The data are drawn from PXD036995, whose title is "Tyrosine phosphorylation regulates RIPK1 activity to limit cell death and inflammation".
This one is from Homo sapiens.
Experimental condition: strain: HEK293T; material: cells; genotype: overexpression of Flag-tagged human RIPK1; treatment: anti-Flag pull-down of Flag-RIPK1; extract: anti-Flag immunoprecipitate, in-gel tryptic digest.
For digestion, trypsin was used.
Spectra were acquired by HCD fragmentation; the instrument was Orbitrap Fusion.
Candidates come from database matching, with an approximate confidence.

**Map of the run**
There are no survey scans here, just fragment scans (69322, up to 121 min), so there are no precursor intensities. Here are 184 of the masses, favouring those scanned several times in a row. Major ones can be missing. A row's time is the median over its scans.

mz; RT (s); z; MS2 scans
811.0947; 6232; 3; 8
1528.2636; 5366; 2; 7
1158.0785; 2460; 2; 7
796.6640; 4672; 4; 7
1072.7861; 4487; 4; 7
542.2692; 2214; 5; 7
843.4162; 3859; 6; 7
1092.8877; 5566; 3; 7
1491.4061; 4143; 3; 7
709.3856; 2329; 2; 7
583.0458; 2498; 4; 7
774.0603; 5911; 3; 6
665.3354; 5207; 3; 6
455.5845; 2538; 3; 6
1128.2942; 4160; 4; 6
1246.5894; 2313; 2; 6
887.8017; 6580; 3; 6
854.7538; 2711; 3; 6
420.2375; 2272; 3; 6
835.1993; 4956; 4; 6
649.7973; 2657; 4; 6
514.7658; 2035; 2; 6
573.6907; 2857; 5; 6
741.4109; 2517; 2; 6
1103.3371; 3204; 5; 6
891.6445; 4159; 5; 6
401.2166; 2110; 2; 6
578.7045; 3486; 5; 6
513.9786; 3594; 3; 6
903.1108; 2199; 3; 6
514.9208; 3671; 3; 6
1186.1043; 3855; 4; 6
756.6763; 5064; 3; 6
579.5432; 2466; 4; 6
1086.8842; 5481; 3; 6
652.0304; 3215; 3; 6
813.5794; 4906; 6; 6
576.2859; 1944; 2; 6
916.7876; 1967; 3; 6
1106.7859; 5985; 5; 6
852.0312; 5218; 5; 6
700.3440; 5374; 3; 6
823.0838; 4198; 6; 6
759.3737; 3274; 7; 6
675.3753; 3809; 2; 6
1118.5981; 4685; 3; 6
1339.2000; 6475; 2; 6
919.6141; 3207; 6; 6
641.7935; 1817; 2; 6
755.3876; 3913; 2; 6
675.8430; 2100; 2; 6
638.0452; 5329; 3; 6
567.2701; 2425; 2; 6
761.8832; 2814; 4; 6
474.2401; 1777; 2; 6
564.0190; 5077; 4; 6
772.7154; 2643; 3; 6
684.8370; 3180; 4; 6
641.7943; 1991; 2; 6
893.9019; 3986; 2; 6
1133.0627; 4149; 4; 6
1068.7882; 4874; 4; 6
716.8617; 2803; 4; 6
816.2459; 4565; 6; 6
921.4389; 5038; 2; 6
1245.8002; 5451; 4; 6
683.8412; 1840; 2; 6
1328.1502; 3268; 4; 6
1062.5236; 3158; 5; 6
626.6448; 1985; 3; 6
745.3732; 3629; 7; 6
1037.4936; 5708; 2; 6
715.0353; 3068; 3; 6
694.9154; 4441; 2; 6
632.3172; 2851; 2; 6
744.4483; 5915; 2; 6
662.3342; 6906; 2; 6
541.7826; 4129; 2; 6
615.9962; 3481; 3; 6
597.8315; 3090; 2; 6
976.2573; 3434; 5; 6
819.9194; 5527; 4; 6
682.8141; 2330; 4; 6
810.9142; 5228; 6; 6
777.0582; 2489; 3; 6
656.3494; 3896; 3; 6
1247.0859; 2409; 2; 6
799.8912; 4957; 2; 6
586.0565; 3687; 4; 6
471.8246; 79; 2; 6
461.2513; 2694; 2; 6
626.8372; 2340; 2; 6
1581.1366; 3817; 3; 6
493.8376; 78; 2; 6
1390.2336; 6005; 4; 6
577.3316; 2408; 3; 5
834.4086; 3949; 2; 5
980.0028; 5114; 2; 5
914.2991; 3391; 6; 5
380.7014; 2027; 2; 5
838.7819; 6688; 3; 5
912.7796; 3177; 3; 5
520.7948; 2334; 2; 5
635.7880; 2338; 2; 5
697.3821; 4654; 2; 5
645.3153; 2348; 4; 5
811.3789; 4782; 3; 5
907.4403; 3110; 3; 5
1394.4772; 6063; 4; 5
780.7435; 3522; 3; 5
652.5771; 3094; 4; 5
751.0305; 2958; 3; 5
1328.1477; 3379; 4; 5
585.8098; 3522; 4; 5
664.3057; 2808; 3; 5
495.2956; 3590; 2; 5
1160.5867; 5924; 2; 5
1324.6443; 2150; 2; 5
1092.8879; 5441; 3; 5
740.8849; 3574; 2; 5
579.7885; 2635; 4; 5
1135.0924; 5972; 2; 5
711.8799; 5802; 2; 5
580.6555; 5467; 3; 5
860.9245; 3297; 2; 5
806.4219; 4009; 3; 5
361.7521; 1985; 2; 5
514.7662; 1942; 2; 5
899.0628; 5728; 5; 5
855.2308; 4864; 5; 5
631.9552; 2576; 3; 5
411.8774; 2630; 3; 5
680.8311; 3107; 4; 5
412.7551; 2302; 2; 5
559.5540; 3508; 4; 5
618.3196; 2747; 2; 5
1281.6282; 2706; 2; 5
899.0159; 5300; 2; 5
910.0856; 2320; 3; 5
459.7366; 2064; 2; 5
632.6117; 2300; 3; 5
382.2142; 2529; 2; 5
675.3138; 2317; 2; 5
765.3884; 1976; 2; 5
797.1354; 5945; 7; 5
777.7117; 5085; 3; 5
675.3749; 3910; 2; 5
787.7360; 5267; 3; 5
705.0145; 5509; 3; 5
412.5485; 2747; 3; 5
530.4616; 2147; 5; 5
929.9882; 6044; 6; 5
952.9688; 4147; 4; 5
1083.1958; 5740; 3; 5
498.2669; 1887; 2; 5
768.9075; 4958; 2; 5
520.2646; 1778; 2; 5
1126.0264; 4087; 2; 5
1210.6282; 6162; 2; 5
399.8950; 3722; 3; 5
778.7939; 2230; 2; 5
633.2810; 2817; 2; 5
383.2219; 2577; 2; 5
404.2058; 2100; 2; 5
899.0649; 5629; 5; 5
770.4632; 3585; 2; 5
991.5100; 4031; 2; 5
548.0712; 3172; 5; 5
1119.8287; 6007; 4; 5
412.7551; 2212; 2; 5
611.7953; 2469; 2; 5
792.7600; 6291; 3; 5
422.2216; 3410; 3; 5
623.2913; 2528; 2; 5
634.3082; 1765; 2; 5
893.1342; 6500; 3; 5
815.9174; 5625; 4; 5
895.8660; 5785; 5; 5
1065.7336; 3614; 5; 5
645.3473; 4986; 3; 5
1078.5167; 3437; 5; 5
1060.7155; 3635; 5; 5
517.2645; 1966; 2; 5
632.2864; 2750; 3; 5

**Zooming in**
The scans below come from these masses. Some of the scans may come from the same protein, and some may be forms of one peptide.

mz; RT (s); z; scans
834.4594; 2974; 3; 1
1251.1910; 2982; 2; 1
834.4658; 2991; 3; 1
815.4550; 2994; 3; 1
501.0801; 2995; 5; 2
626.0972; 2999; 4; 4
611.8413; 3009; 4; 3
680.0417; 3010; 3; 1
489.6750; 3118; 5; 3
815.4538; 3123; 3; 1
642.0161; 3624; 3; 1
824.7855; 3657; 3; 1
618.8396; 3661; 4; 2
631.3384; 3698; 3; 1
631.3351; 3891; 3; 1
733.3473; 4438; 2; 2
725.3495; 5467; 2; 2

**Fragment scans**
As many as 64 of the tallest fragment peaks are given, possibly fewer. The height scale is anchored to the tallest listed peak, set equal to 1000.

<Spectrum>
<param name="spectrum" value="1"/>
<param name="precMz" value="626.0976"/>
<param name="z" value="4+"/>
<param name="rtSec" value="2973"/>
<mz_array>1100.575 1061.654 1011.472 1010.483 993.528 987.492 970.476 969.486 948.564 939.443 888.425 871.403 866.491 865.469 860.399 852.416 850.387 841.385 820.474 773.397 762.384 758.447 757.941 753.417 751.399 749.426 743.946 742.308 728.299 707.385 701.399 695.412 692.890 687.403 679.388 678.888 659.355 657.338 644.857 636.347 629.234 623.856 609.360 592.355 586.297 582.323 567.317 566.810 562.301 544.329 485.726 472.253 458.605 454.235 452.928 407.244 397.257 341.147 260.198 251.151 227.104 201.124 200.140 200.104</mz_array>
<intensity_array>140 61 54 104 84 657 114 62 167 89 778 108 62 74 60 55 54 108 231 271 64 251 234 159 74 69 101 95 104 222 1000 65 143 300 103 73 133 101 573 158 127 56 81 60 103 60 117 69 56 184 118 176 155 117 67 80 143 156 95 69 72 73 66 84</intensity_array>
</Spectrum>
Annotated peaks: y2 +IK (260.198), y3 +H (397.257), y4 +F (544.329), y5 +D (659.355), y6 +N (773.397), y7 +D (888.425), y8 +V (987.492), y9 +L (1100.575), b4 (407.244), b5 +K[+57.0215] (592.355), b6 +D (707.385), b7 +L (820.474), b8 +K (948.564), b11++ +PEN (644.857), b12++ +I (701.399), b13++ +L (757.941), y7-NH3 (871.403), y8-H2O (969.486), y8-NH3 (970.476), b11-NH3++ (636.347), b12-NH3++ (692.890), b13-NH3++ (749.426), a6 (679.388), internal PE (227.104), internal IH (251.151), internal PEN (341.147), internal PENI (454.235), internal PENIL (567.317), b13++ 13C (758.447)
Candidate: GVIHK[+57.0215]DLKPENILVDNDFHIK
Estimated confidence: toss-up
Alternative assignments: [+57.0215]-GVIHKDLKPENILVDNDFHIK [long shot]; GVIH[+57.0215]KDLKPENILVDNDFHIK [long shot]
Same sequence; the site is what is uncertain.
Source protein: Receptor-interacting serine/threonine-protein kinase 1 (RIPK1, Q13546)

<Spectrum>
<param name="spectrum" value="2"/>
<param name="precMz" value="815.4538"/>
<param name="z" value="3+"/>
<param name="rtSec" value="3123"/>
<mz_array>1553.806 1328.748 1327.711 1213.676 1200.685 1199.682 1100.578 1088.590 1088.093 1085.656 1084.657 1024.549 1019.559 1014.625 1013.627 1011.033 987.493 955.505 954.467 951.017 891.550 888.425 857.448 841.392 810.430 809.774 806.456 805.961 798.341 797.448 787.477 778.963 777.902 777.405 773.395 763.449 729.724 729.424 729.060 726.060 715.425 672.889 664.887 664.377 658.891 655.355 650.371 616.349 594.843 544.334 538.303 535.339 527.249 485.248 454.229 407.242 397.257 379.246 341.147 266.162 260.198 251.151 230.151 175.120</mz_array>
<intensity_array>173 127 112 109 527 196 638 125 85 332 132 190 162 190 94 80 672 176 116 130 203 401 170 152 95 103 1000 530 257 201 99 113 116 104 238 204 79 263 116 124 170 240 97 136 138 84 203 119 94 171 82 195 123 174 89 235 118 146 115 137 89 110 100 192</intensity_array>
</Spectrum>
Annotated peaks: y2 +IK (260.198), y3 +H (397.257), y4 +F (544.334), y6 +ND (773.395), y7 +D (888.425), y8 +V (987.493), y9 +L (1100.578), y10 +I (1213.676), y11 +N (1327.711), y13 +PE (1553.806), y13++ (777.405), y16++ +DLK (955.505), y17++ +K (1019.559), y18++ +H (1088.093), b4 (407.242), b5 +K (535.339), b6 +D (650.371), b7 +L (763.449), b8 +K (891.550), b11++ +PEN (616.349), b12++ +I (672.889), b13++ +L (729.424), b14++ +V (778.963), b17++ +DND (951.017), b18++ +F (1024.549), y3-H2O (379.246), y8-H2O++ (485.248), y11-H2O++ (655.355), y17-NH3++ (1011.033), b12-NH3++ (664.377), p-NH3+++ (809.774), internal IH (251.151), internal HK (266.162), internal PEN (341.147), y13++ 13C (777.902), y18++ 13C (1088.590)
Candidate: GVIHKDLKPENILVDNDFHIK
Estimated confidence: near certain
Source protein: Receptor-interacting serine/threonine-protein kinase 1 (RIPK1, Q13546)

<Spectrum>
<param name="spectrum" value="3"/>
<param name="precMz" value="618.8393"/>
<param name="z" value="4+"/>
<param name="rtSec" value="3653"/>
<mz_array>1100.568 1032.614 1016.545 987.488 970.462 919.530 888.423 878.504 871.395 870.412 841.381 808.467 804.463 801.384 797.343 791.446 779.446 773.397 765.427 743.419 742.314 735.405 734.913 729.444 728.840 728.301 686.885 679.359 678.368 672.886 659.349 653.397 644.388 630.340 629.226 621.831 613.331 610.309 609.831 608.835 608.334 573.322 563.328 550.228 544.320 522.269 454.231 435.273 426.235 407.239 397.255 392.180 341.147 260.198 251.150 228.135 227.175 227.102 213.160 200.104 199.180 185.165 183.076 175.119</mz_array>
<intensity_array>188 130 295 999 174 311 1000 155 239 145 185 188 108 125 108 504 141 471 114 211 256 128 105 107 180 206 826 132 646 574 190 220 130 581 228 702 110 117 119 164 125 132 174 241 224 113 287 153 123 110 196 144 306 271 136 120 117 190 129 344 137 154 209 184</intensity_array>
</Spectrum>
Compared with scan 2, this peptide measures about 27.99 Da heavier. Recurring here: that scan's b4, y2, y3, y6, y7, y8 and y9. Moved by the same mass, divided by the ion's charge: that scan's b5 to 563.328, b6 to 678.368, b7 to 791.446, b8 to 919.530, b11++ to 630.340.
Annotated peaks: y2 +IK (260.198), y3 +H (397.255), y4 +F (544.320), y5 +D (659.349), y6 +N (773.397), y7 +D (888.423), y8 +V (987.488), y9 +L (1100.568), b4 (407.239), b5 +K[+27.9949] (563.328), b6 +D (678.368), b7 +L (791.446), b8 +K (919.530), b10++ +PE (573.322), b11++ +N (630.340), b12++ +I (686.885), b13++ +L (743.419), y7-H2O (870.412), y7-NH3 (871.395), y8-NH3 (970.462), b11-NH3++ (621.831), b13-NH3++ (734.913), internal VI-CO (185.165), internal IL-CO (199.180), internal VI (213.160), internal PE (227.102), internal IL (227.175), internal NI (228.135), internal IH (251.150), internal PEN (341.147), internal PENI (454.231), internal IHK[+27.9949]D (522.269)
Candidate: GVIHK[+27.9949]DLKPENILVDNDFHIK
Estimated confidence: very likely
Source protein: Receptor-interacting serine/threonine-protein kinase 1 (RIPK1, Q13546)

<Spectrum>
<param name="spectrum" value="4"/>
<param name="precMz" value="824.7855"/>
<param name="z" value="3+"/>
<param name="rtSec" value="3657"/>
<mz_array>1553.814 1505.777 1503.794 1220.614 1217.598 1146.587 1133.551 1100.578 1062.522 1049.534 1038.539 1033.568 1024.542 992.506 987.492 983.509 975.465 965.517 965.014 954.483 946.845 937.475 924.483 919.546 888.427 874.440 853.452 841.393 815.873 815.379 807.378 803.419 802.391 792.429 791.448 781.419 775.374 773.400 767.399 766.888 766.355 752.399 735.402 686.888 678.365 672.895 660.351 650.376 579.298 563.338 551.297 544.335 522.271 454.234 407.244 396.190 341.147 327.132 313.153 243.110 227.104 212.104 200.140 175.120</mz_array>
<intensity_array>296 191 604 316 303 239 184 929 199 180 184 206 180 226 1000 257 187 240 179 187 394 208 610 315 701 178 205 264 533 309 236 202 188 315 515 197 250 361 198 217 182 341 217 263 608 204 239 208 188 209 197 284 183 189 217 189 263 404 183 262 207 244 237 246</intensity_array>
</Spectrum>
The same neutral mass as scan 3, at another charge and at about the same time. The peaks in common include scan 3's b6, b7, b8, b12++, y6, y7, y8 and y9.
Annotated peaks: y4 (544.335), y6 +ND (773.400), y7 +D (888.427), y8 +V (987.492), y9 +L (1100.578), y13 (1553.814), y17++ (1033.568), b4 (407.244), b5 +K[+27.9949] (563.338), b6 +D (678.365), b7 +L (791.448), b8 +K (919.546), b12++ (686.888), b17++ (965.014), b18++ +F (1038.539), y17-H2O++ (1024.542), b6-H2O (660.351), internal PEN (341.147), internal PENI (454.234), internal IHK[+27.9949]D (522.271), b17++ 13C (965.517)
Candidate: GVIHK[+27.9949]DLKPENILVDNDFHIK
Estimated confidence: very likely
Source protein: Receptor-interacting serine/threonine-protein kinase 1 (RIPK1, Q13546)

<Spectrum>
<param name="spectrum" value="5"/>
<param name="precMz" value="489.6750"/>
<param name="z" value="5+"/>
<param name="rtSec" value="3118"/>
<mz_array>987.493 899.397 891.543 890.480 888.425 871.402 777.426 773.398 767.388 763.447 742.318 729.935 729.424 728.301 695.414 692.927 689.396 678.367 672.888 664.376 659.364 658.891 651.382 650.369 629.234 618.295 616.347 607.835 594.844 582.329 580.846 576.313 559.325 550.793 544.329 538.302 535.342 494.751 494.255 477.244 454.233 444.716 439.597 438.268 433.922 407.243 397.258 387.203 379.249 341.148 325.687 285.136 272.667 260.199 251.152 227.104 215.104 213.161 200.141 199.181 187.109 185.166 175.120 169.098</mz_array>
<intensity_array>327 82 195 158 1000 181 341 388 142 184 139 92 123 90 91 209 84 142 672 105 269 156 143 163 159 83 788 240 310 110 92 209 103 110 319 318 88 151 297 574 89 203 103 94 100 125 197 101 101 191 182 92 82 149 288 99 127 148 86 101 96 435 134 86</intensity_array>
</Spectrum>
The same neutral mass as scan 2, at another charge and at about the same time. Recurring here: scan 2's b11++, b12++, y2, y3, y4, y6, y7 and y8.
Annotated peaks: y2 +IK (260.199), y3 +H (397.258), y4 +F (544.329), y4++ (272.667), y6 +ND (773.398), y6++ (387.203), y7 +D (888.425), y7++ (444.716), y8 +V (987.493), y8++ (494.255), y9++ +L (550.793), b4 (407.243), b5 +K (535.342), b6 +D (650.369), b6++ (325.687), b7 +L (763.447), b8 +K (891.543), b10++ +PE (559.325), b11++ +N (616.347), b12++ +I (672.888), y3-H2O (379.249), y7-NH3 (871.402), b11-NH3++ (607.835), b12-NH3++ (664.376), internal VI-CO (185.166), internal VD-CO (187.109), internal VI (213.161), internal VD (215.104), internal PE (227.104), internal IH (251.152), internal FH (285.136), internal PEN (341.148), internal PENI (454.233)
Candidate: GVIHKDLKPENILVDNDFHIK
Estimated confidence: near certain
Source protein: Receptor-interacting serine/threonine-protein kinase 1 (RIPK1, Q13546)

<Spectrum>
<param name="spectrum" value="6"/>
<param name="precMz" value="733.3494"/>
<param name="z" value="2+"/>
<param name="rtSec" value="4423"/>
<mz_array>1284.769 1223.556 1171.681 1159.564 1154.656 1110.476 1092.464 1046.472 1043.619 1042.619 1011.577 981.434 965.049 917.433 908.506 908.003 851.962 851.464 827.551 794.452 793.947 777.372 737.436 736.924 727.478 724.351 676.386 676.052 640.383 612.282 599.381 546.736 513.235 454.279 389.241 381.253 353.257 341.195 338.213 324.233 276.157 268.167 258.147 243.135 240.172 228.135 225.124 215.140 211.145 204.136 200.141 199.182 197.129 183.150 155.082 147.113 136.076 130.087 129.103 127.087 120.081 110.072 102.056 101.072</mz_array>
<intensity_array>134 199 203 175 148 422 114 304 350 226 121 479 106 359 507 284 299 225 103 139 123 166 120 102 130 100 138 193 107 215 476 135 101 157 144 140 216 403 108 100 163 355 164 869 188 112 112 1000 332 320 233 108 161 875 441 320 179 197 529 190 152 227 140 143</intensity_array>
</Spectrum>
Annotated peaks: y1 +K (147.113), y2 +G (204.136), y3 +H (341.195), y4 +L (454.279), y6 +C[+57.0215]Y (777.372), y8 +GM[+15.9949] (981.434), y9 +E (1110.476), y10 +I (1223.556), y10++ (612.282), b2 +EI (243.135), y1-H2O (129.103), y1-NH3 (130.087), y8-CH4SO (917.433), y9-CH4SO (1046.472), y9-H2O (1092.464), y9-H2O++ (546.736), y10-CH4SO (1159.564), b2-H2O (225.124), b3-H2O (338.213), a1 (102.056), a2 (215.140), Imm-H (110.072), Imm-Y (136.076)
Candidate: EIIEGM[+15.9949]C[+57.0215]YLHGK
Estimated confidence: near certain
Source protein: Receptor-interacting serine/threonine-protein kinase 1 (RIPK1, Q13546)

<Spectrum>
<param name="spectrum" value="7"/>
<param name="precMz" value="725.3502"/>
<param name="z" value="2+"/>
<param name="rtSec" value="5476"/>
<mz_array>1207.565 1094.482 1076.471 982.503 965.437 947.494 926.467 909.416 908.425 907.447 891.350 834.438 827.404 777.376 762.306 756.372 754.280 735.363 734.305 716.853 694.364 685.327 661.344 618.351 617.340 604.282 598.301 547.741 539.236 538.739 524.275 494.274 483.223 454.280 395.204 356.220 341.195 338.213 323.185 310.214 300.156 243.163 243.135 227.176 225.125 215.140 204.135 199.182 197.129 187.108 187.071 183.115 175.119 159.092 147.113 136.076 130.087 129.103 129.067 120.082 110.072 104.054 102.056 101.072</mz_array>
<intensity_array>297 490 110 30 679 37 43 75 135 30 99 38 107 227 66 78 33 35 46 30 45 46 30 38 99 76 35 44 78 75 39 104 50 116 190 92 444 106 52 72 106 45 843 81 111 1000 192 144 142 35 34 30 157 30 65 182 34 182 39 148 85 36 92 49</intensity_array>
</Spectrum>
Relative to scan 6, this peptide measures about 16.00 Da lighter. Recurring here: scan 6's b2, y1, y2, y3, y4 and y6. Shifted by that mass, divided by the ion's charge: that scan's y8 to 965.437, y9 to 1094.482, y10 to 1207.565, y10++ to 604.282.
Annotated peaks: y1 +K (147.113), y2 +G (204.135), y3 +H (341.195), y4 +L (454.280), y5 +Y (617.340), y6 +C[+57.0215] (777.376), y7 +M (908.425), y8 +G (965.437), y8++ (483.223), y9 +E (1094.482), y9++ (547.741), y10 +I (1207.565), y10++ (604.282), b2 +EI (243.135), b3 +I (356.220), y1-H2O (129.103), y1-NH3 (130.087), y2-NH3 (187.108), y3-H2O (323.185), y9-H2O (1076.471), y9-H2O++ (538.739), y9-NH3++ (539.236), b2-H2O (225.125), b3-H2O (338.213), b5-H2O (524.275), a1 (102.056), a2 (215.140), internal EG (187.071), internal II-CO (199.182), internal II (227.176), internal IEG (300.156), Imm-M (104.054), Imm-H (110.072), Imm-Y (136.076)
Candidate: EIIEGMC[+57.0215]YLHGK
Estimated confidence: near certain
Source protein: Receptor-interacting serine/threonine-protein kinase 1 (RIPK1, Q13546)

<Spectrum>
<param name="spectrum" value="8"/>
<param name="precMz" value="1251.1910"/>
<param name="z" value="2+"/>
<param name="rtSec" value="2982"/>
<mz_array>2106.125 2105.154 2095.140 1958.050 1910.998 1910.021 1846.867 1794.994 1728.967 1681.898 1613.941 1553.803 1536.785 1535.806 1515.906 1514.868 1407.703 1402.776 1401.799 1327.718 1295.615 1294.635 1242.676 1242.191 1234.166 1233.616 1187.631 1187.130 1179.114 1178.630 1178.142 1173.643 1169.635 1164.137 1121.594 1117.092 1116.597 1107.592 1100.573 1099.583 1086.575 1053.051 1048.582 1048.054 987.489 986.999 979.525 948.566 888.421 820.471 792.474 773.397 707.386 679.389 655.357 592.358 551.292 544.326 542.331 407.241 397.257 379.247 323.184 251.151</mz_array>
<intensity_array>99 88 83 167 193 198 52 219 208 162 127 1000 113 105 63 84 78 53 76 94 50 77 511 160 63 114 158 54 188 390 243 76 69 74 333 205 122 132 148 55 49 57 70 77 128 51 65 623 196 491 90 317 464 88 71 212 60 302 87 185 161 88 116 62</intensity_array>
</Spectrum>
Compared with scan 2, the neutral mass is about 57.03 Da heavier. Shared peaks include scan 2's y3, y4, y6, y7, y8, y9, y11 and y13. Moved by the same mass, divided by the ion's charge: that scan's b5 to 592.358, b6 to 707.386, b7 to 820.471, b8 to 948.566, b17++ to 979.525.
Annotated peaks: y3 +HIK (397.257), y4 +F (544.326), y6 +ND (773.397), y7 +D (888.421), y8 +V (987.489), y9 +L (1100.573), y11 +NI (1327.718), y13 +PE (1553.803), y14 +K (1681.898), y15 +L (1794.994), y16 +D (1910.021), y17 +K[+57.0215] (2095.140), y17++ (1048.054), y18++ +H (1116.597), b4 (407.241), b5 +K[+57.0215] (592.358), b6 +D (707.386), b7 +L (820.471), b8 +K (948.566), b12 (1401.799), b13 +L (1514.868), b14 +V (1613.941), b15 +D (1728.967), b17 +ND (1958.050), b17++ (979.525), b18++ +F (1053.051), b19++ +H (1121.594), b20++ +I (1178.142), y3-H2O (379.247), y11-H2O++ (655.357), y13-H2O (1535.806), y13-NH3 (1536.785), y18-H2O++ (1107.592), y19-H2O++ (1164.137), b20-NH3++ (1169.635), a6 (679.389), a7 (792.474), p-H2O++ (1242.191), p-NH3++ (1242.676), internal IH (251.151), internal HK[+57.0215] (323.184), internal K[+57.0215]DLK (542.331), internal IHK[+57.0215]D (551.292), y18++ 13C (1117.092)
Candidate: GVIHK[+57.0215]DLKPENILVDNDFHIK
Estimated confidence: very likely
Source protein: Receptor-interacting serine/threonine-protein kinase 1 (RIPK1, Q13546)

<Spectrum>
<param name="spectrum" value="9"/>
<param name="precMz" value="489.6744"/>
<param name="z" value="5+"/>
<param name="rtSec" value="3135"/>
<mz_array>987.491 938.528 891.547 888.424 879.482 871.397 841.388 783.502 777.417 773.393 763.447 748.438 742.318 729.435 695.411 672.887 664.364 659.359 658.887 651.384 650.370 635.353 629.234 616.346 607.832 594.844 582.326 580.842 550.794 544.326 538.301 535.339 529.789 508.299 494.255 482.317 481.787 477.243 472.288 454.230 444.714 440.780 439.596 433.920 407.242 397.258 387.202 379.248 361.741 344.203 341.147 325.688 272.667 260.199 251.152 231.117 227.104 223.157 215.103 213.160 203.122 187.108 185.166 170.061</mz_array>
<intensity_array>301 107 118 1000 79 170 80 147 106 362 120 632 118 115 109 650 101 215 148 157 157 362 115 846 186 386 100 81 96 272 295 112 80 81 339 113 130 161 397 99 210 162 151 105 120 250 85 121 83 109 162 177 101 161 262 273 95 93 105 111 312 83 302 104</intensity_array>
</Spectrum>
The same precursor as scan 5 and at about the same time. The peaks in common include that scan's y4++, y6, y6++, y7, y7++, y8, y8++ and y9++.
Annotated peaks: y2 +IK (260.199), y3 +H (397.258), y4 +F (544.326), y4++ (272.667), y5 +D (659.359), y6 +N (773.393), y6++ (387.202), y7 +D (888.424), y7++ (444.714), y8 +V (987.491), y8++ (494.255), y9++ +L (550.794), y11++ +NI (664.364), y13++ +PE (777.417), b4 (407.242), b5 +K (535.339), b6 +D (650.370), b6++ (325.688), b7 +L (763.447), b8 +K (891.547), b11++ +PEN (616.346), b12++ +I (672.887), b13++ +L (729.435), y3-H2O (379.248), y7-NH3 (871.397), b11-NH3++ (607.832), internal VI-CO (185.166), internal VD-CO (187.108), internal VI (213.160), internal VD (215.103), internal IH-CO (223.157), internal PE (227.104), internal IH (251.152), internal PEN (341.147), internal PENI (454.230)
Candidate: GVIHKDLKPENILVDNDFHIK
Estimated confidence: near certain
Source protein: Receptor-interacting serine/threonine-protein kinase 1 (RIPK1, Q13546)

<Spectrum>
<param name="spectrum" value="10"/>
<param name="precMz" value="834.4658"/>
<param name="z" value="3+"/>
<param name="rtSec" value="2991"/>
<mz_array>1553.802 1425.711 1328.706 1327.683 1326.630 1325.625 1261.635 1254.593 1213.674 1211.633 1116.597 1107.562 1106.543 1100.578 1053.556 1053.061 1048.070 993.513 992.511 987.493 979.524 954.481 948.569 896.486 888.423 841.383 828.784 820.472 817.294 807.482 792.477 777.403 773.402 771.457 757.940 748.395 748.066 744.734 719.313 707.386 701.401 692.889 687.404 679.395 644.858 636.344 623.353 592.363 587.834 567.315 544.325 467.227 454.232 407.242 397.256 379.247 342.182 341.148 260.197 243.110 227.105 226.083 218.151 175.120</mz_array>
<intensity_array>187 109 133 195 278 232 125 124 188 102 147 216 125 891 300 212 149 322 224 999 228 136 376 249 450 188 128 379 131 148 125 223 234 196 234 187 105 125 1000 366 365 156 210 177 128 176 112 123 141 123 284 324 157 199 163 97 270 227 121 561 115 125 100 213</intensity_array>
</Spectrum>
Same neutral mass as scan 8, in a different charge state and at about the same time. Recurring here: scan 8's y4, y6, y7, y8, y9, y13, y17++ and y18++.
Annotated peaks: y2 +IK (260.197), y3 +H (397.256), y4 +F (544.325), y6 +ND (773.402), y7 +D (888.423), y8 +V (987.493), y9 +L (1100.578), y10 +I (1213.674), y13 +PEN (1553.802), y13++ (777.403), y17++ (1048.070), y18++ +H (1116.597), y18+++ (744.734), b4 (407.242), b5 +K[+57.0215] (592.363), b6 +D (707.386), b7 +L (820.472), b8 +K (948.569), b10++ +PE (587.834), b11++ +N (644.858), b12++ +I (701.401), b13++ +L (757.940), b14++ +V (807.482), b17++ +DND (979.524), b18++ +F (1053.061), y3-H2O (379.247), b11-NH3++ (636.344), b12-NH3++ (692.889), a6 (679.395), a7 (792.477), p-NH3+++ (828.784), internal PE (227.105), internal PEN (341.148), internal PENI (454.232), internal PENIL (567.315), b18++ 13C (1053.556)
Candidate: GVIHK[+57.0215]DLKPENILVDNDFHIK
Estimated confidence: very likely
Source protein: Receptor-interacting serine/threonine-protein kinase 1 (RIPK1, Q13546)

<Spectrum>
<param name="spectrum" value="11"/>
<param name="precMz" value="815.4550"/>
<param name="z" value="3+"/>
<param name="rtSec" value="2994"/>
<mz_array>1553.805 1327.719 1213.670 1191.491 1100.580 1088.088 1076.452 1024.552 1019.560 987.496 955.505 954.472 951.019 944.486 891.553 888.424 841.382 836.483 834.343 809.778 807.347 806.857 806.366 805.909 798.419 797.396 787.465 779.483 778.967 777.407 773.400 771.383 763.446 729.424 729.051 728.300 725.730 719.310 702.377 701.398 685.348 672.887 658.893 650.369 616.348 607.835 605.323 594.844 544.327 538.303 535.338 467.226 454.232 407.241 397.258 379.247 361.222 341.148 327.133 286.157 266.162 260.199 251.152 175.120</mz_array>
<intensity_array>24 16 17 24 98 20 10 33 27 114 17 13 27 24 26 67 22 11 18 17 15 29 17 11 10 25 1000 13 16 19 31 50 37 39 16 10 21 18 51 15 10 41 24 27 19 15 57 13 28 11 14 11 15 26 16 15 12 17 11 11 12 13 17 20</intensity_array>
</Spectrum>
Same precursor as scan 2, but 2 min earlier. Recurring here: scan 2's y9, y10, y11, y13, y13++, y16++, y17++ and y18++.
Annotated peaks: y2 +IK (260.199), y3 +H (397.258), y4 +F (544.327), y6 +ND (773.400), y7 +D (888.424), y8 +V (987.496), y9 +L (1100.580), y10 +I (1213.670), y11 +N (1327.719), y13 +PE (1553.805), y13++ (777.407), y16++ +DLK (955.505), y17++ +K (1019.560), y18++ +H (1088.088), y18+++ (725.730), b4 (407.241), b5 +K (535.338), b6 +D (650.369), b7 +L (763.446), b8 +K (891.553), b11++ +PEN (616.348), b12++ +I (672.887), b13++ +L (729.424), b14++ +V (778.967), b15++ +D (836.483), b17++ +ND (951.019), b18++ +F (1024.552), y3-H2O (379.247), b11-NH3++ (607.835), p-NH3+++ (809.778), internal PEN (341.148), internal PENI (454.232)
Candidate: GVIHKDLKPENILVDNDFHIK
Estimated confidence: near certain
Source protein: Receptor-interacting serine/threonine-protein kinase 1 (RIPK1, Q13546)

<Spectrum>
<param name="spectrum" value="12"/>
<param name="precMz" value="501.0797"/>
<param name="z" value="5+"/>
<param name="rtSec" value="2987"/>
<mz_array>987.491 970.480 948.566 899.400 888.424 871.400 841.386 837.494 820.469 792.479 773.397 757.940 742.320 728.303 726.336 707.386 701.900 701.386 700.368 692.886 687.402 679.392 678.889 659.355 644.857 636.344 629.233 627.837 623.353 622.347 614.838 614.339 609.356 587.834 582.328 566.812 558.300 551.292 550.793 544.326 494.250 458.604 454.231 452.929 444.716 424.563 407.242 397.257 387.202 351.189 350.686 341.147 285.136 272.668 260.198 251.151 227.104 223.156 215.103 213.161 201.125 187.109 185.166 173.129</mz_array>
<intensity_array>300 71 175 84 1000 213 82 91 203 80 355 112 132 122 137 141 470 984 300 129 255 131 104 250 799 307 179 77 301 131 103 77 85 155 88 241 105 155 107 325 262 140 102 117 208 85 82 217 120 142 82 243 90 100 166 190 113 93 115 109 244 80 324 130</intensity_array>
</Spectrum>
Annotated peaks: y2 +IK (260.198), y3 +H (397.257), y4 +F (544.326), y4++ (272.668), y5 +D (659.355), y6 +N (773.397), y6++ (387.202), y7 +D (888.424), y7++ (444.716), y8 +V (987.491), y8++ (494.250), y9++ +L (550.793), b4 (407.242), b6 +K[+57.0215]D (707.386), b7 +L (820.469), b8 +K (948.566), b10++ +PE (587.834), b11++ +N (644.857), b13++ +IL (757.940), y7-NH3 (871.400), b11-NH3++ (636.344), b12-NH3++ (692.886), a6 (679.392), a7 (792.479), internal VI-CO (185.166), internal VD-CO (187.109), internal VI (213.161), internal VD (215.103), internal IH-CO (223.156), internal PE (227.104), internal IH (251.151), internal FH (285.136), internal PEN (341.147), internal PENI (454.231), internal IHK[+57.0215]D (551.292)
Candidate: GVIHK[+57.0215]DLKPENILVDNDFHIK
Estimated confidence: toss-up
Alternative assignments: [+57.0215]-GVIHKDLKPENILVDNDFHIK [long shot]; GVIH[+57.0215]KDLKPENILVDNDFHIK [long shot]; GVIHKD[+57.0215]LKPENILVDNDFHIK [long shot]
Same sequence; the site is what is uncertain.
Source protein: Receptor-interacting serine/threonine-protein kinase 1 (RIPK1, Q13546), if the peptide is right

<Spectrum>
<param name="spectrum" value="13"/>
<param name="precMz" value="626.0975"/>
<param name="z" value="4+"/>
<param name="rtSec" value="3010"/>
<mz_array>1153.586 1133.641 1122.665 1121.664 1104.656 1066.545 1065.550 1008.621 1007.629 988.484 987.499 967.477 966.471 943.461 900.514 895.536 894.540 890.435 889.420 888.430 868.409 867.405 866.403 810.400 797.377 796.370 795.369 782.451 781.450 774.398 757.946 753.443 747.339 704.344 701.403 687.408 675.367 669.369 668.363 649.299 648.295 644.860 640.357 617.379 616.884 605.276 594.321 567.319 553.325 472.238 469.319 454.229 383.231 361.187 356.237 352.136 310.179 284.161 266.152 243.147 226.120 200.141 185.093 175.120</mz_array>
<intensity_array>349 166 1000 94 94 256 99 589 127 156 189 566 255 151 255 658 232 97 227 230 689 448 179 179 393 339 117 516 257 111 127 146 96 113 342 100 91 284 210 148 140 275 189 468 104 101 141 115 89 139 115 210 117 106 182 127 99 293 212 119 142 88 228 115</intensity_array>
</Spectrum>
Annotated peaks: y7 (888.430), y8 +V (987.499), b11++ (644.860), b12++ +I (701.403), b13++ +L (757.946)
Candidate: GVIHKDLK[+57.0215]PENILVDNDFHIK
Estimated confidence: long shot
Alternative assignments: GVIHK[+57.0215]DLKPENILVDNDFHIK [long shot]; GVIH[+57.0215]KDLKPENILVDNDFHIK [long shot]
Same sequence; the site is what is uncertain.
Source protein: Receptor-interacting serine/threonine-protein kinase 1 (RIPK1, Q13546), if the peptide is right

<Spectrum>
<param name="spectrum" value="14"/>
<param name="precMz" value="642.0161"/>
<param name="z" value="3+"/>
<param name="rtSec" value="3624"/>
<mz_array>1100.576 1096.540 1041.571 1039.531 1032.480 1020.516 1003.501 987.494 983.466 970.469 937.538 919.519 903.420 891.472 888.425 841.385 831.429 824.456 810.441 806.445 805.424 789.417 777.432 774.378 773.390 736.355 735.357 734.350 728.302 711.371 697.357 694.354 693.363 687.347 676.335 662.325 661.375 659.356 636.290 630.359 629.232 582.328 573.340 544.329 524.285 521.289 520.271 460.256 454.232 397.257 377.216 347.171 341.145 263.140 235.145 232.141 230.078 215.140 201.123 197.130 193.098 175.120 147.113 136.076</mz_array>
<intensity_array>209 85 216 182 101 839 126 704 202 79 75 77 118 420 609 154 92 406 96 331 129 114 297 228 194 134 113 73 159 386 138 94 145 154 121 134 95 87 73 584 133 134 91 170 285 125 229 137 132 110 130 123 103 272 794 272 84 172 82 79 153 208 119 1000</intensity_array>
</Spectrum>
Annotated peaks: y1 +K (147.113), y3 +HI (397.257), y4 +F (544.329), y5 +D (659.356), y6 +N (773.390), y7 +D (888.425), y8 +V (987.494), y9 +L (1100.576), b6 (711.371), b7 +I (824.456), b8 +L (937.538), y8-NH3 (970.469), b6-H2O (693.363), b7-H2O (806.445), a2 (215.140), internal PEN (341.145), internal PENI (454.232)
Candidate: D[+14.0157]LKPENILVDNDFHIK
Estimated confidence: long shot
Alternative assignments: DLKPE[+14.0157]NILVDNDFHIK [long shot]; DLK[+14.0157]PENILVDNDFHIK [long shot]
Same sequence; the site is what is uncertain.
Source protein: Receptor-interacting serine/threonine-protein kinase 1 (RIPK1, Q13546)

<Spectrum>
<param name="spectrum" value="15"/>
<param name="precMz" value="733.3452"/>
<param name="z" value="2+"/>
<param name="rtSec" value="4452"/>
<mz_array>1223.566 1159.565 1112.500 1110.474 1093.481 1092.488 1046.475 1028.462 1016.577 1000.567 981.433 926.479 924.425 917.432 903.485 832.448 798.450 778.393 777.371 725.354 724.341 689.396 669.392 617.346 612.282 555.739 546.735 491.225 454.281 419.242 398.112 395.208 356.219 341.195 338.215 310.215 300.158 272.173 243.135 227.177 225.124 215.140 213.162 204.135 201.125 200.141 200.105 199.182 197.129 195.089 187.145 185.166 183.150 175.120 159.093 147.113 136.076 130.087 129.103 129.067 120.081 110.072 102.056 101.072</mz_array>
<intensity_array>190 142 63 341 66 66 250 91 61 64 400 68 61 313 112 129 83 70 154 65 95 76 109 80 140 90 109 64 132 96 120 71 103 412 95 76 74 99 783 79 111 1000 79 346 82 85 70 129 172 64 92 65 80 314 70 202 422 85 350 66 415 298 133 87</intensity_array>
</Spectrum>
The same precursor as scan 6 and at about the same time. Recurring here: scan 6's y2, y3, y4, y6, y8, y9, y10 and y10++.
Annotated peaks: y1 +K (147.113), y2 +G (204.135), y3 +H (341.195), y4 +L (454.281), y5 +Y (617.346), y6 +C[+57.0215] (777.371), y7 +M[+15.9949] (924.425), y8 +G (981.433), y8++ (491.225), y9 +E (1110.474), y9++ (555.739), y10 +I (1223.566), y10++ (612.282), b2 +EI (243.135), b3 +I (356.219), y1-H2O (129.103), y1-NH3 (130.087), y8-CH4SO (917.432), y9-CH4SO (1046.475), y9-H2O++ (546.735), y10-CH4SO (1159.565), b2-H2O (225.124), a1 (102.056), a2 (215.140), p-H2O++ (724.341), internal HG (195.089), internal II-CO (199.182), internal II (227.177), internal IEG (300.158), Imm-H (110.072), Imm-Y (136.076)
Candidate: EIIEGM[+15.9949]C[+57.0215]YLHGK
Estimated confidence: near certain
Source protein: Receptor-interacting serine/threonine-protein kinase 1 (RIPK1, Q13546)

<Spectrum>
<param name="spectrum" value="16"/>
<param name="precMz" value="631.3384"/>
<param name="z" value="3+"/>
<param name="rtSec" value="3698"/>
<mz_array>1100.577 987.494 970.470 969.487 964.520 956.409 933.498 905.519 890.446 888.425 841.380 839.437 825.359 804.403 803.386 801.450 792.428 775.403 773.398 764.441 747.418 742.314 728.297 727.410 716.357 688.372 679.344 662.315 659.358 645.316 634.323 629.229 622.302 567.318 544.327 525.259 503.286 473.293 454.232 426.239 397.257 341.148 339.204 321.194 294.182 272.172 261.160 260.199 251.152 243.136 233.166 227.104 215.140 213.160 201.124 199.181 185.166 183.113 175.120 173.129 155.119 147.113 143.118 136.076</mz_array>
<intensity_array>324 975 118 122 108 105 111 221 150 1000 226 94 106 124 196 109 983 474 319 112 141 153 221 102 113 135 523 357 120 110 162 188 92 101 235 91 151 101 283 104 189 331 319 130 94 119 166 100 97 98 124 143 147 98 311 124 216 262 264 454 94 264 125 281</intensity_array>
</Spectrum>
Compared with scan 9, this peptide measures about 552.34 Da lighter. The peaks in common include that scan's y2, y3, y4, y5, y6, y7 and y8. Shifted by that mass: that scan's b8 to 339.204 (b3 here).
Annotated peaks: y1 +K (147.113), y2 +I (260.199), y3 +H (397.257), y4 +F (544.327), y5 +D (659.358), y6 +N (773.398), y7 +D (888.425), y8 +V (987.494), y9 +L (1100.577), b3 +D[-18.0106]LK (339.204), b6 +PEN (679.344), b7 +I (792.428), b8 +L (905.519), y8-H2O (969.487), y8-NH3 (970.470), b3-H2O (321.194), b6-NH3 (662.315), b7-NH3 (775.403), a2 (183.113), internal LV-CO (185.166), internal LV (213.160), internal PE (227.104), internal HI (251.152), internal PEN (341.148), internal PENI (454.232), internal PENIL (567.318)
Candidate: D[-18.0106]LKPENILVDNDFHIK
Estimated confidence: likely
Alternative assignments: DLKPE[-18.0106]NILVDNDFHIK [long shot]
Same sequence; the site is what is uncertain.
Source protein: Receptor-interacting serine/threonine-protein kinase 1 (RIPK1, Q13546)

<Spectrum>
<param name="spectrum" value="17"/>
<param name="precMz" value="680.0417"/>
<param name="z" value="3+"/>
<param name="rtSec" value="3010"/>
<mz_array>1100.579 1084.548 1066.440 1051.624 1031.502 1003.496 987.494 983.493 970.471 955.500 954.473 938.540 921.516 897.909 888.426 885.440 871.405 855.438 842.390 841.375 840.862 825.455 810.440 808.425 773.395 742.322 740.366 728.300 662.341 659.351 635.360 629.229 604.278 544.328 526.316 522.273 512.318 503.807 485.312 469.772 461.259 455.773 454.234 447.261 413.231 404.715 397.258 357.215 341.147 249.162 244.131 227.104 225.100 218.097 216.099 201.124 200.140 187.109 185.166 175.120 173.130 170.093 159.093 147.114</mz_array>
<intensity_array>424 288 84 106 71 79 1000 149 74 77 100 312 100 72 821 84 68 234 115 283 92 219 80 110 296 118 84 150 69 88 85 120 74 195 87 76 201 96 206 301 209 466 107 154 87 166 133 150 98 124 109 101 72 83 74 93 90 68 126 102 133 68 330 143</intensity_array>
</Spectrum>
Relative to scan 9, the neutral mass is about 406.23 Da lighter. The peaks in common include scan 9's y3, y4, y5, y6, y7 and y8. Shifted by that mass, divided by the ion's charge: that scan's b6 to 244.131 (b2 here), b7 to 357.215 (b3 here), b8 to 485.312 (b4 here), b11++ to 413.231 (b7++ here), b12++ to 469.772 (b8++ here).
Annotated peaks: y1 +K (147.114), y3 +HI (397.258), y4 +F (544.328), y5 +D (659.351), y6 +N (773.395), y7 +D (888.426), y8 +V (987.494), y9 +L (1100.579), y16++ (955.500), b2 +KD (244.131), b3 +L (357.215), b4 +K (485.312), b7 +PEN (825.455), b7++ (413.231), b8 +I (938.540), b8++ (469.772), b9 +L (1051.624), b9++ (526.316), y7-NH3 (871.405), y8-NH3 (970.471), b2-NH3 (227.104), b7-NH3 (808.425), b7-NH3++ (404.715), b8-NH3 (921.516), b8-NH3++ (461.259), internal PEN (341.147), internal PENI (454.234)
Candidate: KDLKPENILVDNDFHIK
Estimated confidence: near certain
Source protein: Receptor-interacting serine/threonine-protein kinase 1 (RIPK1, Q13546)

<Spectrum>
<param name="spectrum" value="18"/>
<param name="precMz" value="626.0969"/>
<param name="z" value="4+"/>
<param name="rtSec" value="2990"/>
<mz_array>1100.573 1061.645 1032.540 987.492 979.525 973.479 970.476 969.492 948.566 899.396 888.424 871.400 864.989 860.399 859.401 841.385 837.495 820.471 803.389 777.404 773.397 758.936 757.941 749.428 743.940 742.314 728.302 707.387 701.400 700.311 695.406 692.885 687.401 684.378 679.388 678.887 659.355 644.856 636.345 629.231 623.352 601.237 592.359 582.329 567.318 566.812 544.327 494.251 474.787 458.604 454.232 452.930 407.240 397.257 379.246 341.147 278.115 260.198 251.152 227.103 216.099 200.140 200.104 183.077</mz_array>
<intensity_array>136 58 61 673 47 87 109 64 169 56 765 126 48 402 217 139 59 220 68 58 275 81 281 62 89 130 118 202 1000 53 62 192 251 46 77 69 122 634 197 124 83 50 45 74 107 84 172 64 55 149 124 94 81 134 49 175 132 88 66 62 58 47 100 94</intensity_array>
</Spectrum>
The same neutral mass as scan 8, in a different charge state and at about the same time. The peaks in common include scan 8's b8, b17++, y3, y4, y6, y7, y8 and y9.
Annotated peaks: y2 +IK (260.198), y3 +H (397.257), y4 +F (544.327), y5 +D (659.355), y6 +N (773.397), y7 +D (888.424), y8 +V (987.492), y8++ (494.251), y9 +L (1100.573), y13++ (777.404), b4 (407.240), b5 +K[+57.0215] (592.359), b6 +D (707.387), b7 +L (820.471), b8 +K (948.566), b8++ (474.787), b11++ +PEN (644.856), b12++ +I (701.400), b13++ +L (757.941), b15++ +VD (864.989), b17++ +ND (979.525), y3-H2O (379.246), y7-NH3 (871.400), y8-H2O (969.492), y8-NH3 (970.476), b11-NH3++ (636.345), b12-NH3++ (692.885), b13-NH3++ (749.428), a6 (679.388), internal PE (227.103), internal IH (251.152), internal PEN (341.147), internal PENI (454.232), internal PENIL (567.318)
Candidate: GVIHK[+57.0215]DLKPENILVDNDFHIK
Estimated confidence: likely
Alternative assignments: GVIH[+57.0215]KDLKPENILVDNDFHIK [long shot]; [+57.0215]-GVIHKDLKPENILVDNDFHIK [long shot]
Same sequence; the site is what is uncertain.
Source protein: Receptor-interacting serine/threonine-protein kinase 1 (RIPK1, Q13546)

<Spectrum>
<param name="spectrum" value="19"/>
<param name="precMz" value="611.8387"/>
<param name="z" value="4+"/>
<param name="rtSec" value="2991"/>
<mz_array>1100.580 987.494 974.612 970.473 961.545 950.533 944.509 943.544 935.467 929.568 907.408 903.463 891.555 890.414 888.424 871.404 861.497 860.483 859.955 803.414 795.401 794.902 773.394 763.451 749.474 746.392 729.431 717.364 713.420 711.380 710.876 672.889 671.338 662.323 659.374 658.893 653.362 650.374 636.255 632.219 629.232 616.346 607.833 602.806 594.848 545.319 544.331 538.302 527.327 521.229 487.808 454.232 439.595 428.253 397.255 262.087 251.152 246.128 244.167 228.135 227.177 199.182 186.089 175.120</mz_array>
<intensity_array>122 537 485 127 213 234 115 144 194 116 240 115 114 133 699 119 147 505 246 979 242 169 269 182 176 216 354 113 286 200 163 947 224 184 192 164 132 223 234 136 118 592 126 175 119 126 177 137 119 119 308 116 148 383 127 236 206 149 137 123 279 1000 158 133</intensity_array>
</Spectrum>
Same neutral mass as scan 9, at another charge, but 2 min earlier. The peaks in common include scan 9's b11++, b12++, b13++, y3, y4, y6, y7 and y8.
Annotated peaks: y3 +HIK (397.255), y4 +F (544.331), y6 +ND (773.394), y7 +D (888.424), y8 +V (987.494), y9 +L (1100.580), b7 (763.451), b8 +K (891.555), b11++ +PEN (616.346), b12++ +I (672.889), b13++ +L (729.431), y7-NH3 (871.404), y8-NH3 (970.473), b11-NH3++ (607.833), internal PENI (454.232)
Candidate: GVIHKDLKPENILVDNDFHIK
Estimated confidence: near certain
Source protein: Receptor-interacting serine/threonine-protein kinase 1 (RIPK1, Q13546)
Probably mixed in: KGTDIM[+15.9949]YTGTLDC[+57.0215]WR [z=3] - y1 (175.120), y3 (521.229), y4 (636.255), b6 (662.323), y7 (907.408)

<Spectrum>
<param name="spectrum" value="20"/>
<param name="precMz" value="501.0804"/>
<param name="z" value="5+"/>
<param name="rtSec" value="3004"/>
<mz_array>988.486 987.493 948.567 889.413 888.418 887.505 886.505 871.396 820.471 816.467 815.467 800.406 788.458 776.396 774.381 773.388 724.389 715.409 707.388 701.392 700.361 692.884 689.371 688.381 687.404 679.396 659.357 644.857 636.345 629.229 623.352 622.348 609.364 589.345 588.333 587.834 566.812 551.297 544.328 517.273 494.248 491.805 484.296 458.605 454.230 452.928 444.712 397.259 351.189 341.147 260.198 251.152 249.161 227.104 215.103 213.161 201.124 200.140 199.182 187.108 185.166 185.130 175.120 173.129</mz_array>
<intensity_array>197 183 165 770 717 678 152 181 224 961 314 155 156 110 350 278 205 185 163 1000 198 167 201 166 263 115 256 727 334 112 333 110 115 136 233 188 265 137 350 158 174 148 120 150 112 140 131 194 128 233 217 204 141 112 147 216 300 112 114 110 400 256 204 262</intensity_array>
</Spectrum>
Annotated peaks: y2 +IK (260.198), y3 +H (397.259), y4 +F (544.328), y5 +D (659.357), y6 +N (773.388), y7 +D (888.418), y7++ (444.712), y8 +V (987.493), y8++ (494.248), b6 (707.388), b7 +L (820.471), b8 +K (948.567), b10++ +PE (587.834), b11++ +N (644.857), b12++ +I (701.392), y7-NH3 (871.396), b6-H2O (689.371), b11-NH3++ (636.345), b12-NH3++ (692.884), a6 (679.396), internal PEN (341.147), internal PENI (454.230), b10++ 13C (588.333), y7 13C (889.413)
Candidate: [+57.0215]-GVIHKDLKPENILVDNDFHIK
Estimated confidence: long shot
Alternative assignments: GVIHK[+57.0215]DLKPENILVDNDFHIK [long shot]; GVIH[+57.0215]KDLKPENILVDNDFHIK [long shot]
Same sequence; the site is what is uncertain.
Source protein: Receptor-interacting serine/threonine-protein kinase 1 (RIPK1, Q13546), if the peptide is right

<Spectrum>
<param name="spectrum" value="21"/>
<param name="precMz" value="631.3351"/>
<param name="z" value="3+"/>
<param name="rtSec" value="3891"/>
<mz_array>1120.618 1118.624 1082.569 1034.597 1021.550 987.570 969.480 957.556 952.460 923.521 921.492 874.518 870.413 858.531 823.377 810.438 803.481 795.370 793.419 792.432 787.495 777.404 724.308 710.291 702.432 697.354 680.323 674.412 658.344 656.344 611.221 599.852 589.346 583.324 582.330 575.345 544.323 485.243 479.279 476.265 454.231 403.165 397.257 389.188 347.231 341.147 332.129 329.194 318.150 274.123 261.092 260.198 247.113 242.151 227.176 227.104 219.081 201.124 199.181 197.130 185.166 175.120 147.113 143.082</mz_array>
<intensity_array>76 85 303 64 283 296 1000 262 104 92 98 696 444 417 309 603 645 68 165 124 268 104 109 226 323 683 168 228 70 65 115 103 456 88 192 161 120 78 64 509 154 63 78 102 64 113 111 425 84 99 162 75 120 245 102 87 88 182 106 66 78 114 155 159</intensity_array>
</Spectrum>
Annotated peaks: y1 +K (147.113), y2 +I (260.198), y3 +H (397.257), y4 +F (544.323), y7 +D[-18.0106]ND (870.413), y8 +V (969.480), y8++ (485.243), y9 +L (1082.569), b6 (697.354), b7 +I (810.438), b8 +L (923.521), y8-NH3 (952.460), b6-NH3 (680.323), b7-H2O (792.432), b7-NH3 (793.419), a2 (201.124), internal PEN (341.147), internal PENI (454.231)
Candidate: DLKPENILVD[-18.0106]NDFHIK
Estimated confidence: toss-up
Alternative assignments: DLKPENILVDND[-18.0106]FHIK [toss-up]
Same sequence; the site is what is uncertain.
Source protein: Receptor-interacting serine/threonine-protein kinase 1 (RIPK1, Q13546)

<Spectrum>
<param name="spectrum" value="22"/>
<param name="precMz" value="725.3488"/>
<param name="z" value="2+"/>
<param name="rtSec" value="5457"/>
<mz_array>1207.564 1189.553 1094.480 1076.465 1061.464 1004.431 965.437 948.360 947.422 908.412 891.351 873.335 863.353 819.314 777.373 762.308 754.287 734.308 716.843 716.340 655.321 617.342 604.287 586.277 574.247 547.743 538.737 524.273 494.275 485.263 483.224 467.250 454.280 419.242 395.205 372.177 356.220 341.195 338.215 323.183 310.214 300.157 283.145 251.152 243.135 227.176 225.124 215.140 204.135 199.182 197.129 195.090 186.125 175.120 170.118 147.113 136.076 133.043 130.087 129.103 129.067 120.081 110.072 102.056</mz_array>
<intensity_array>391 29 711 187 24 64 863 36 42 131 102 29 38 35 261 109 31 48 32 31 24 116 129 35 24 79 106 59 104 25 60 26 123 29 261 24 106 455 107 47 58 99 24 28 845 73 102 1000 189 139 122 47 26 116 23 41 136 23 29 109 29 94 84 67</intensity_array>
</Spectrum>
The same precursor as scan 7 and at about the same time. The peaks in common include that scan's y6, y7, y8, y8++, y9, y9++, y10 and y10++.
Annotated peaks: y1 +K (147.113), y2 +G (204.135), y3 +H (341.195), y4 +L (454.280), y5 +Y (617.342), y6 +C[+57.0215] (777.373), y7 +M (908.412), y8 +G (965.437), y8++ (483.224), y9 +E (1094.480), y9++ (547.743), y10 +I (1207.564), y10++ (604.287), b2 +EI (243.135), b3 +I (356.220), b4 +E (485.263), y1-H2O (129.103), y1-NH3 (130.087), y2-H2O (186.125), y3-H2O (323.183), y9-H2O (1076.465), y9-H2O++ (538.737), y10-H2O (1189.553), b2-H2O (225.124), b4-H2O (467.250), b5-H2O (524.273), b6-H2O (655.321), a1 (102.056), a2 (215.140), p-H2O++ (716.340), p-NH3++ (716.843), internal HG (195.090), internal II-CO (199.182), internal II (227.176), internal LH (251.152), internal IEG (300.157), internal C[+57.0215]YLH (574.247), Imm-H (110.072), Imm-C(cam) (133.043), Imm-Y (136.076)
Candidate: EIIEGMC[+57.0215]YLHGK
Estimated confidence: near certain
Source protein: Receptor-interacting serine/threonine-protein kinase 1 (RIPK1, Q13546)

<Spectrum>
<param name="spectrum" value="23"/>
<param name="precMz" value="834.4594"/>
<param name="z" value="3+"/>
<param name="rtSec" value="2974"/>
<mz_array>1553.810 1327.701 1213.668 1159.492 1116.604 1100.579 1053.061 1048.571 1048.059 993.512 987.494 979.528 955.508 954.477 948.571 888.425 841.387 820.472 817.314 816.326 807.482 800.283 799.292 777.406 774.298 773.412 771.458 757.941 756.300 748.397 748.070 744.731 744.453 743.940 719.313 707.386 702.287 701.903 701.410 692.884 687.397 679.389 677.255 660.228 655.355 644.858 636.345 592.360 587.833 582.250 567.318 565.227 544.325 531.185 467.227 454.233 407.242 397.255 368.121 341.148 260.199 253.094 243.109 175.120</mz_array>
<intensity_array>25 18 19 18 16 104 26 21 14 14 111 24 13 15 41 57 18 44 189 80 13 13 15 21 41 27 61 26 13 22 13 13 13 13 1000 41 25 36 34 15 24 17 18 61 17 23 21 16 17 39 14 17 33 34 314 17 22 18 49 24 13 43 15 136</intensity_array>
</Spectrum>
The same neutral mass as scan 8, in a different charge state and at about the same time. The peaks in common include that scan's y4, y7, y8, y9, y11, y13, y17++ and y18++.
Annotated peaks: y2 +IK (260.199), y3 +H (397.255), y4 +F (544.325), y7 +DND (888.425), y8 +V (987.494), y9 +L (1100.579), y10 +I (1213.668), y11 +N (1327.701), y13 +PE (1553.810), y13++ (777.406), y16++ +DLK (955.508), y17++ +K[+57.0215] (1048.059), y18++ +H (1116.604), y18+++ (744.731), b4 (407.242), b5 +K[+57.0215] (592.360), b6 +D (707.386), b7 +L (820.472), b8 +K (948.571), b10++ +PE (587.833), b11++ +N (644.858), b13++ +IL (757.941), b14++ +V (807.482), b17++ +DND (979.528), b18++ +F (1053.061), y11-H2O++ (655.355), b11-NH3++ (636.345), b12-NH3++ (692.884), a6 (679.389), internal PEN (341.148), internal PENI (454.233), internal PENIL (567.318)
Candidate: GVIHK[+57.0215]DLKPENILVDNDFHIK
Estimated confidence: very likely
Source protein: Receptor-interacting serine/threonine-protein kinase 1 (RIPK1, Q13546)

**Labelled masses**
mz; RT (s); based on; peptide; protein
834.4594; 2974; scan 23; GVIHK[+57.0215]DLKPENILVDNDFHIK; RIPK1
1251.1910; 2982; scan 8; GVIHK[+57.0215]DLKPENILVDNDFHIK; RIPK1
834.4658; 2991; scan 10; GVIHK[+57.0215]DLKPENILVDNDFHIK; RIPK1
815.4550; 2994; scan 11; GVIHKDLKPENILVDNDFHIK; RIPK1
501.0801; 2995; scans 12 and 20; GVIHK[+57.0215]DLKPENILVDNDFHIK (only a guess); RIPK1, if the peptide is right
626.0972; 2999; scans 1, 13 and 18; GVIHK[+57.0215]DLKPENILVDNDFHIK (site uncertain); RIPK1
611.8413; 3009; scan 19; GVIHKDLKPENILVDNDFHIK; RIPK1
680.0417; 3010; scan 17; KDLKPENILVDNDFHIK; RIPK1
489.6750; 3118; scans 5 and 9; GVIHKDLKPENILVDNDFHIK; RIPK1
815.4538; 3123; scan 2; GVIHKDLKPENILVDNDFHIK; RIPK1
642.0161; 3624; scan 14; D[+14.0157]LKPENILVDNDFHIK (site uncertain); RIPK1
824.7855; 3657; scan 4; GVIHK[+27.9949]DLKPENILVDNDFHIK; RIPK1
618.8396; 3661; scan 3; GVIHK[+27.9949]DLKPENILVDNDFHIK; RIPK1
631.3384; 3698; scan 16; D[-18.0106]LKPENILVDNDFHIK (site uncertain); RIPK1
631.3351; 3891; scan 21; DLKPENILVD[-18.0106]NDFHIK (site uncertain); RIPK1
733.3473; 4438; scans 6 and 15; EIIEGM[+15.9949]C[+57.0215]YLHGK; RIPK1
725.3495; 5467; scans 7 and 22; EIIEGMC[+57.0215]YLHGK; RIPK1

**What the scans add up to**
- Scans 1, 2, 3, 4, 5, 6, 7, 8, 9, 10, 11, 14, 15, 16, 17, 18, 19, 21, 22 and 23: 4 peptides of Receptor-interacting serine/threonine-protein kinase 1 (RIPK1, Q13546). These scans cover residues 121-153 of its 671 residues. Scans 12, 13 and 20 may belong here too.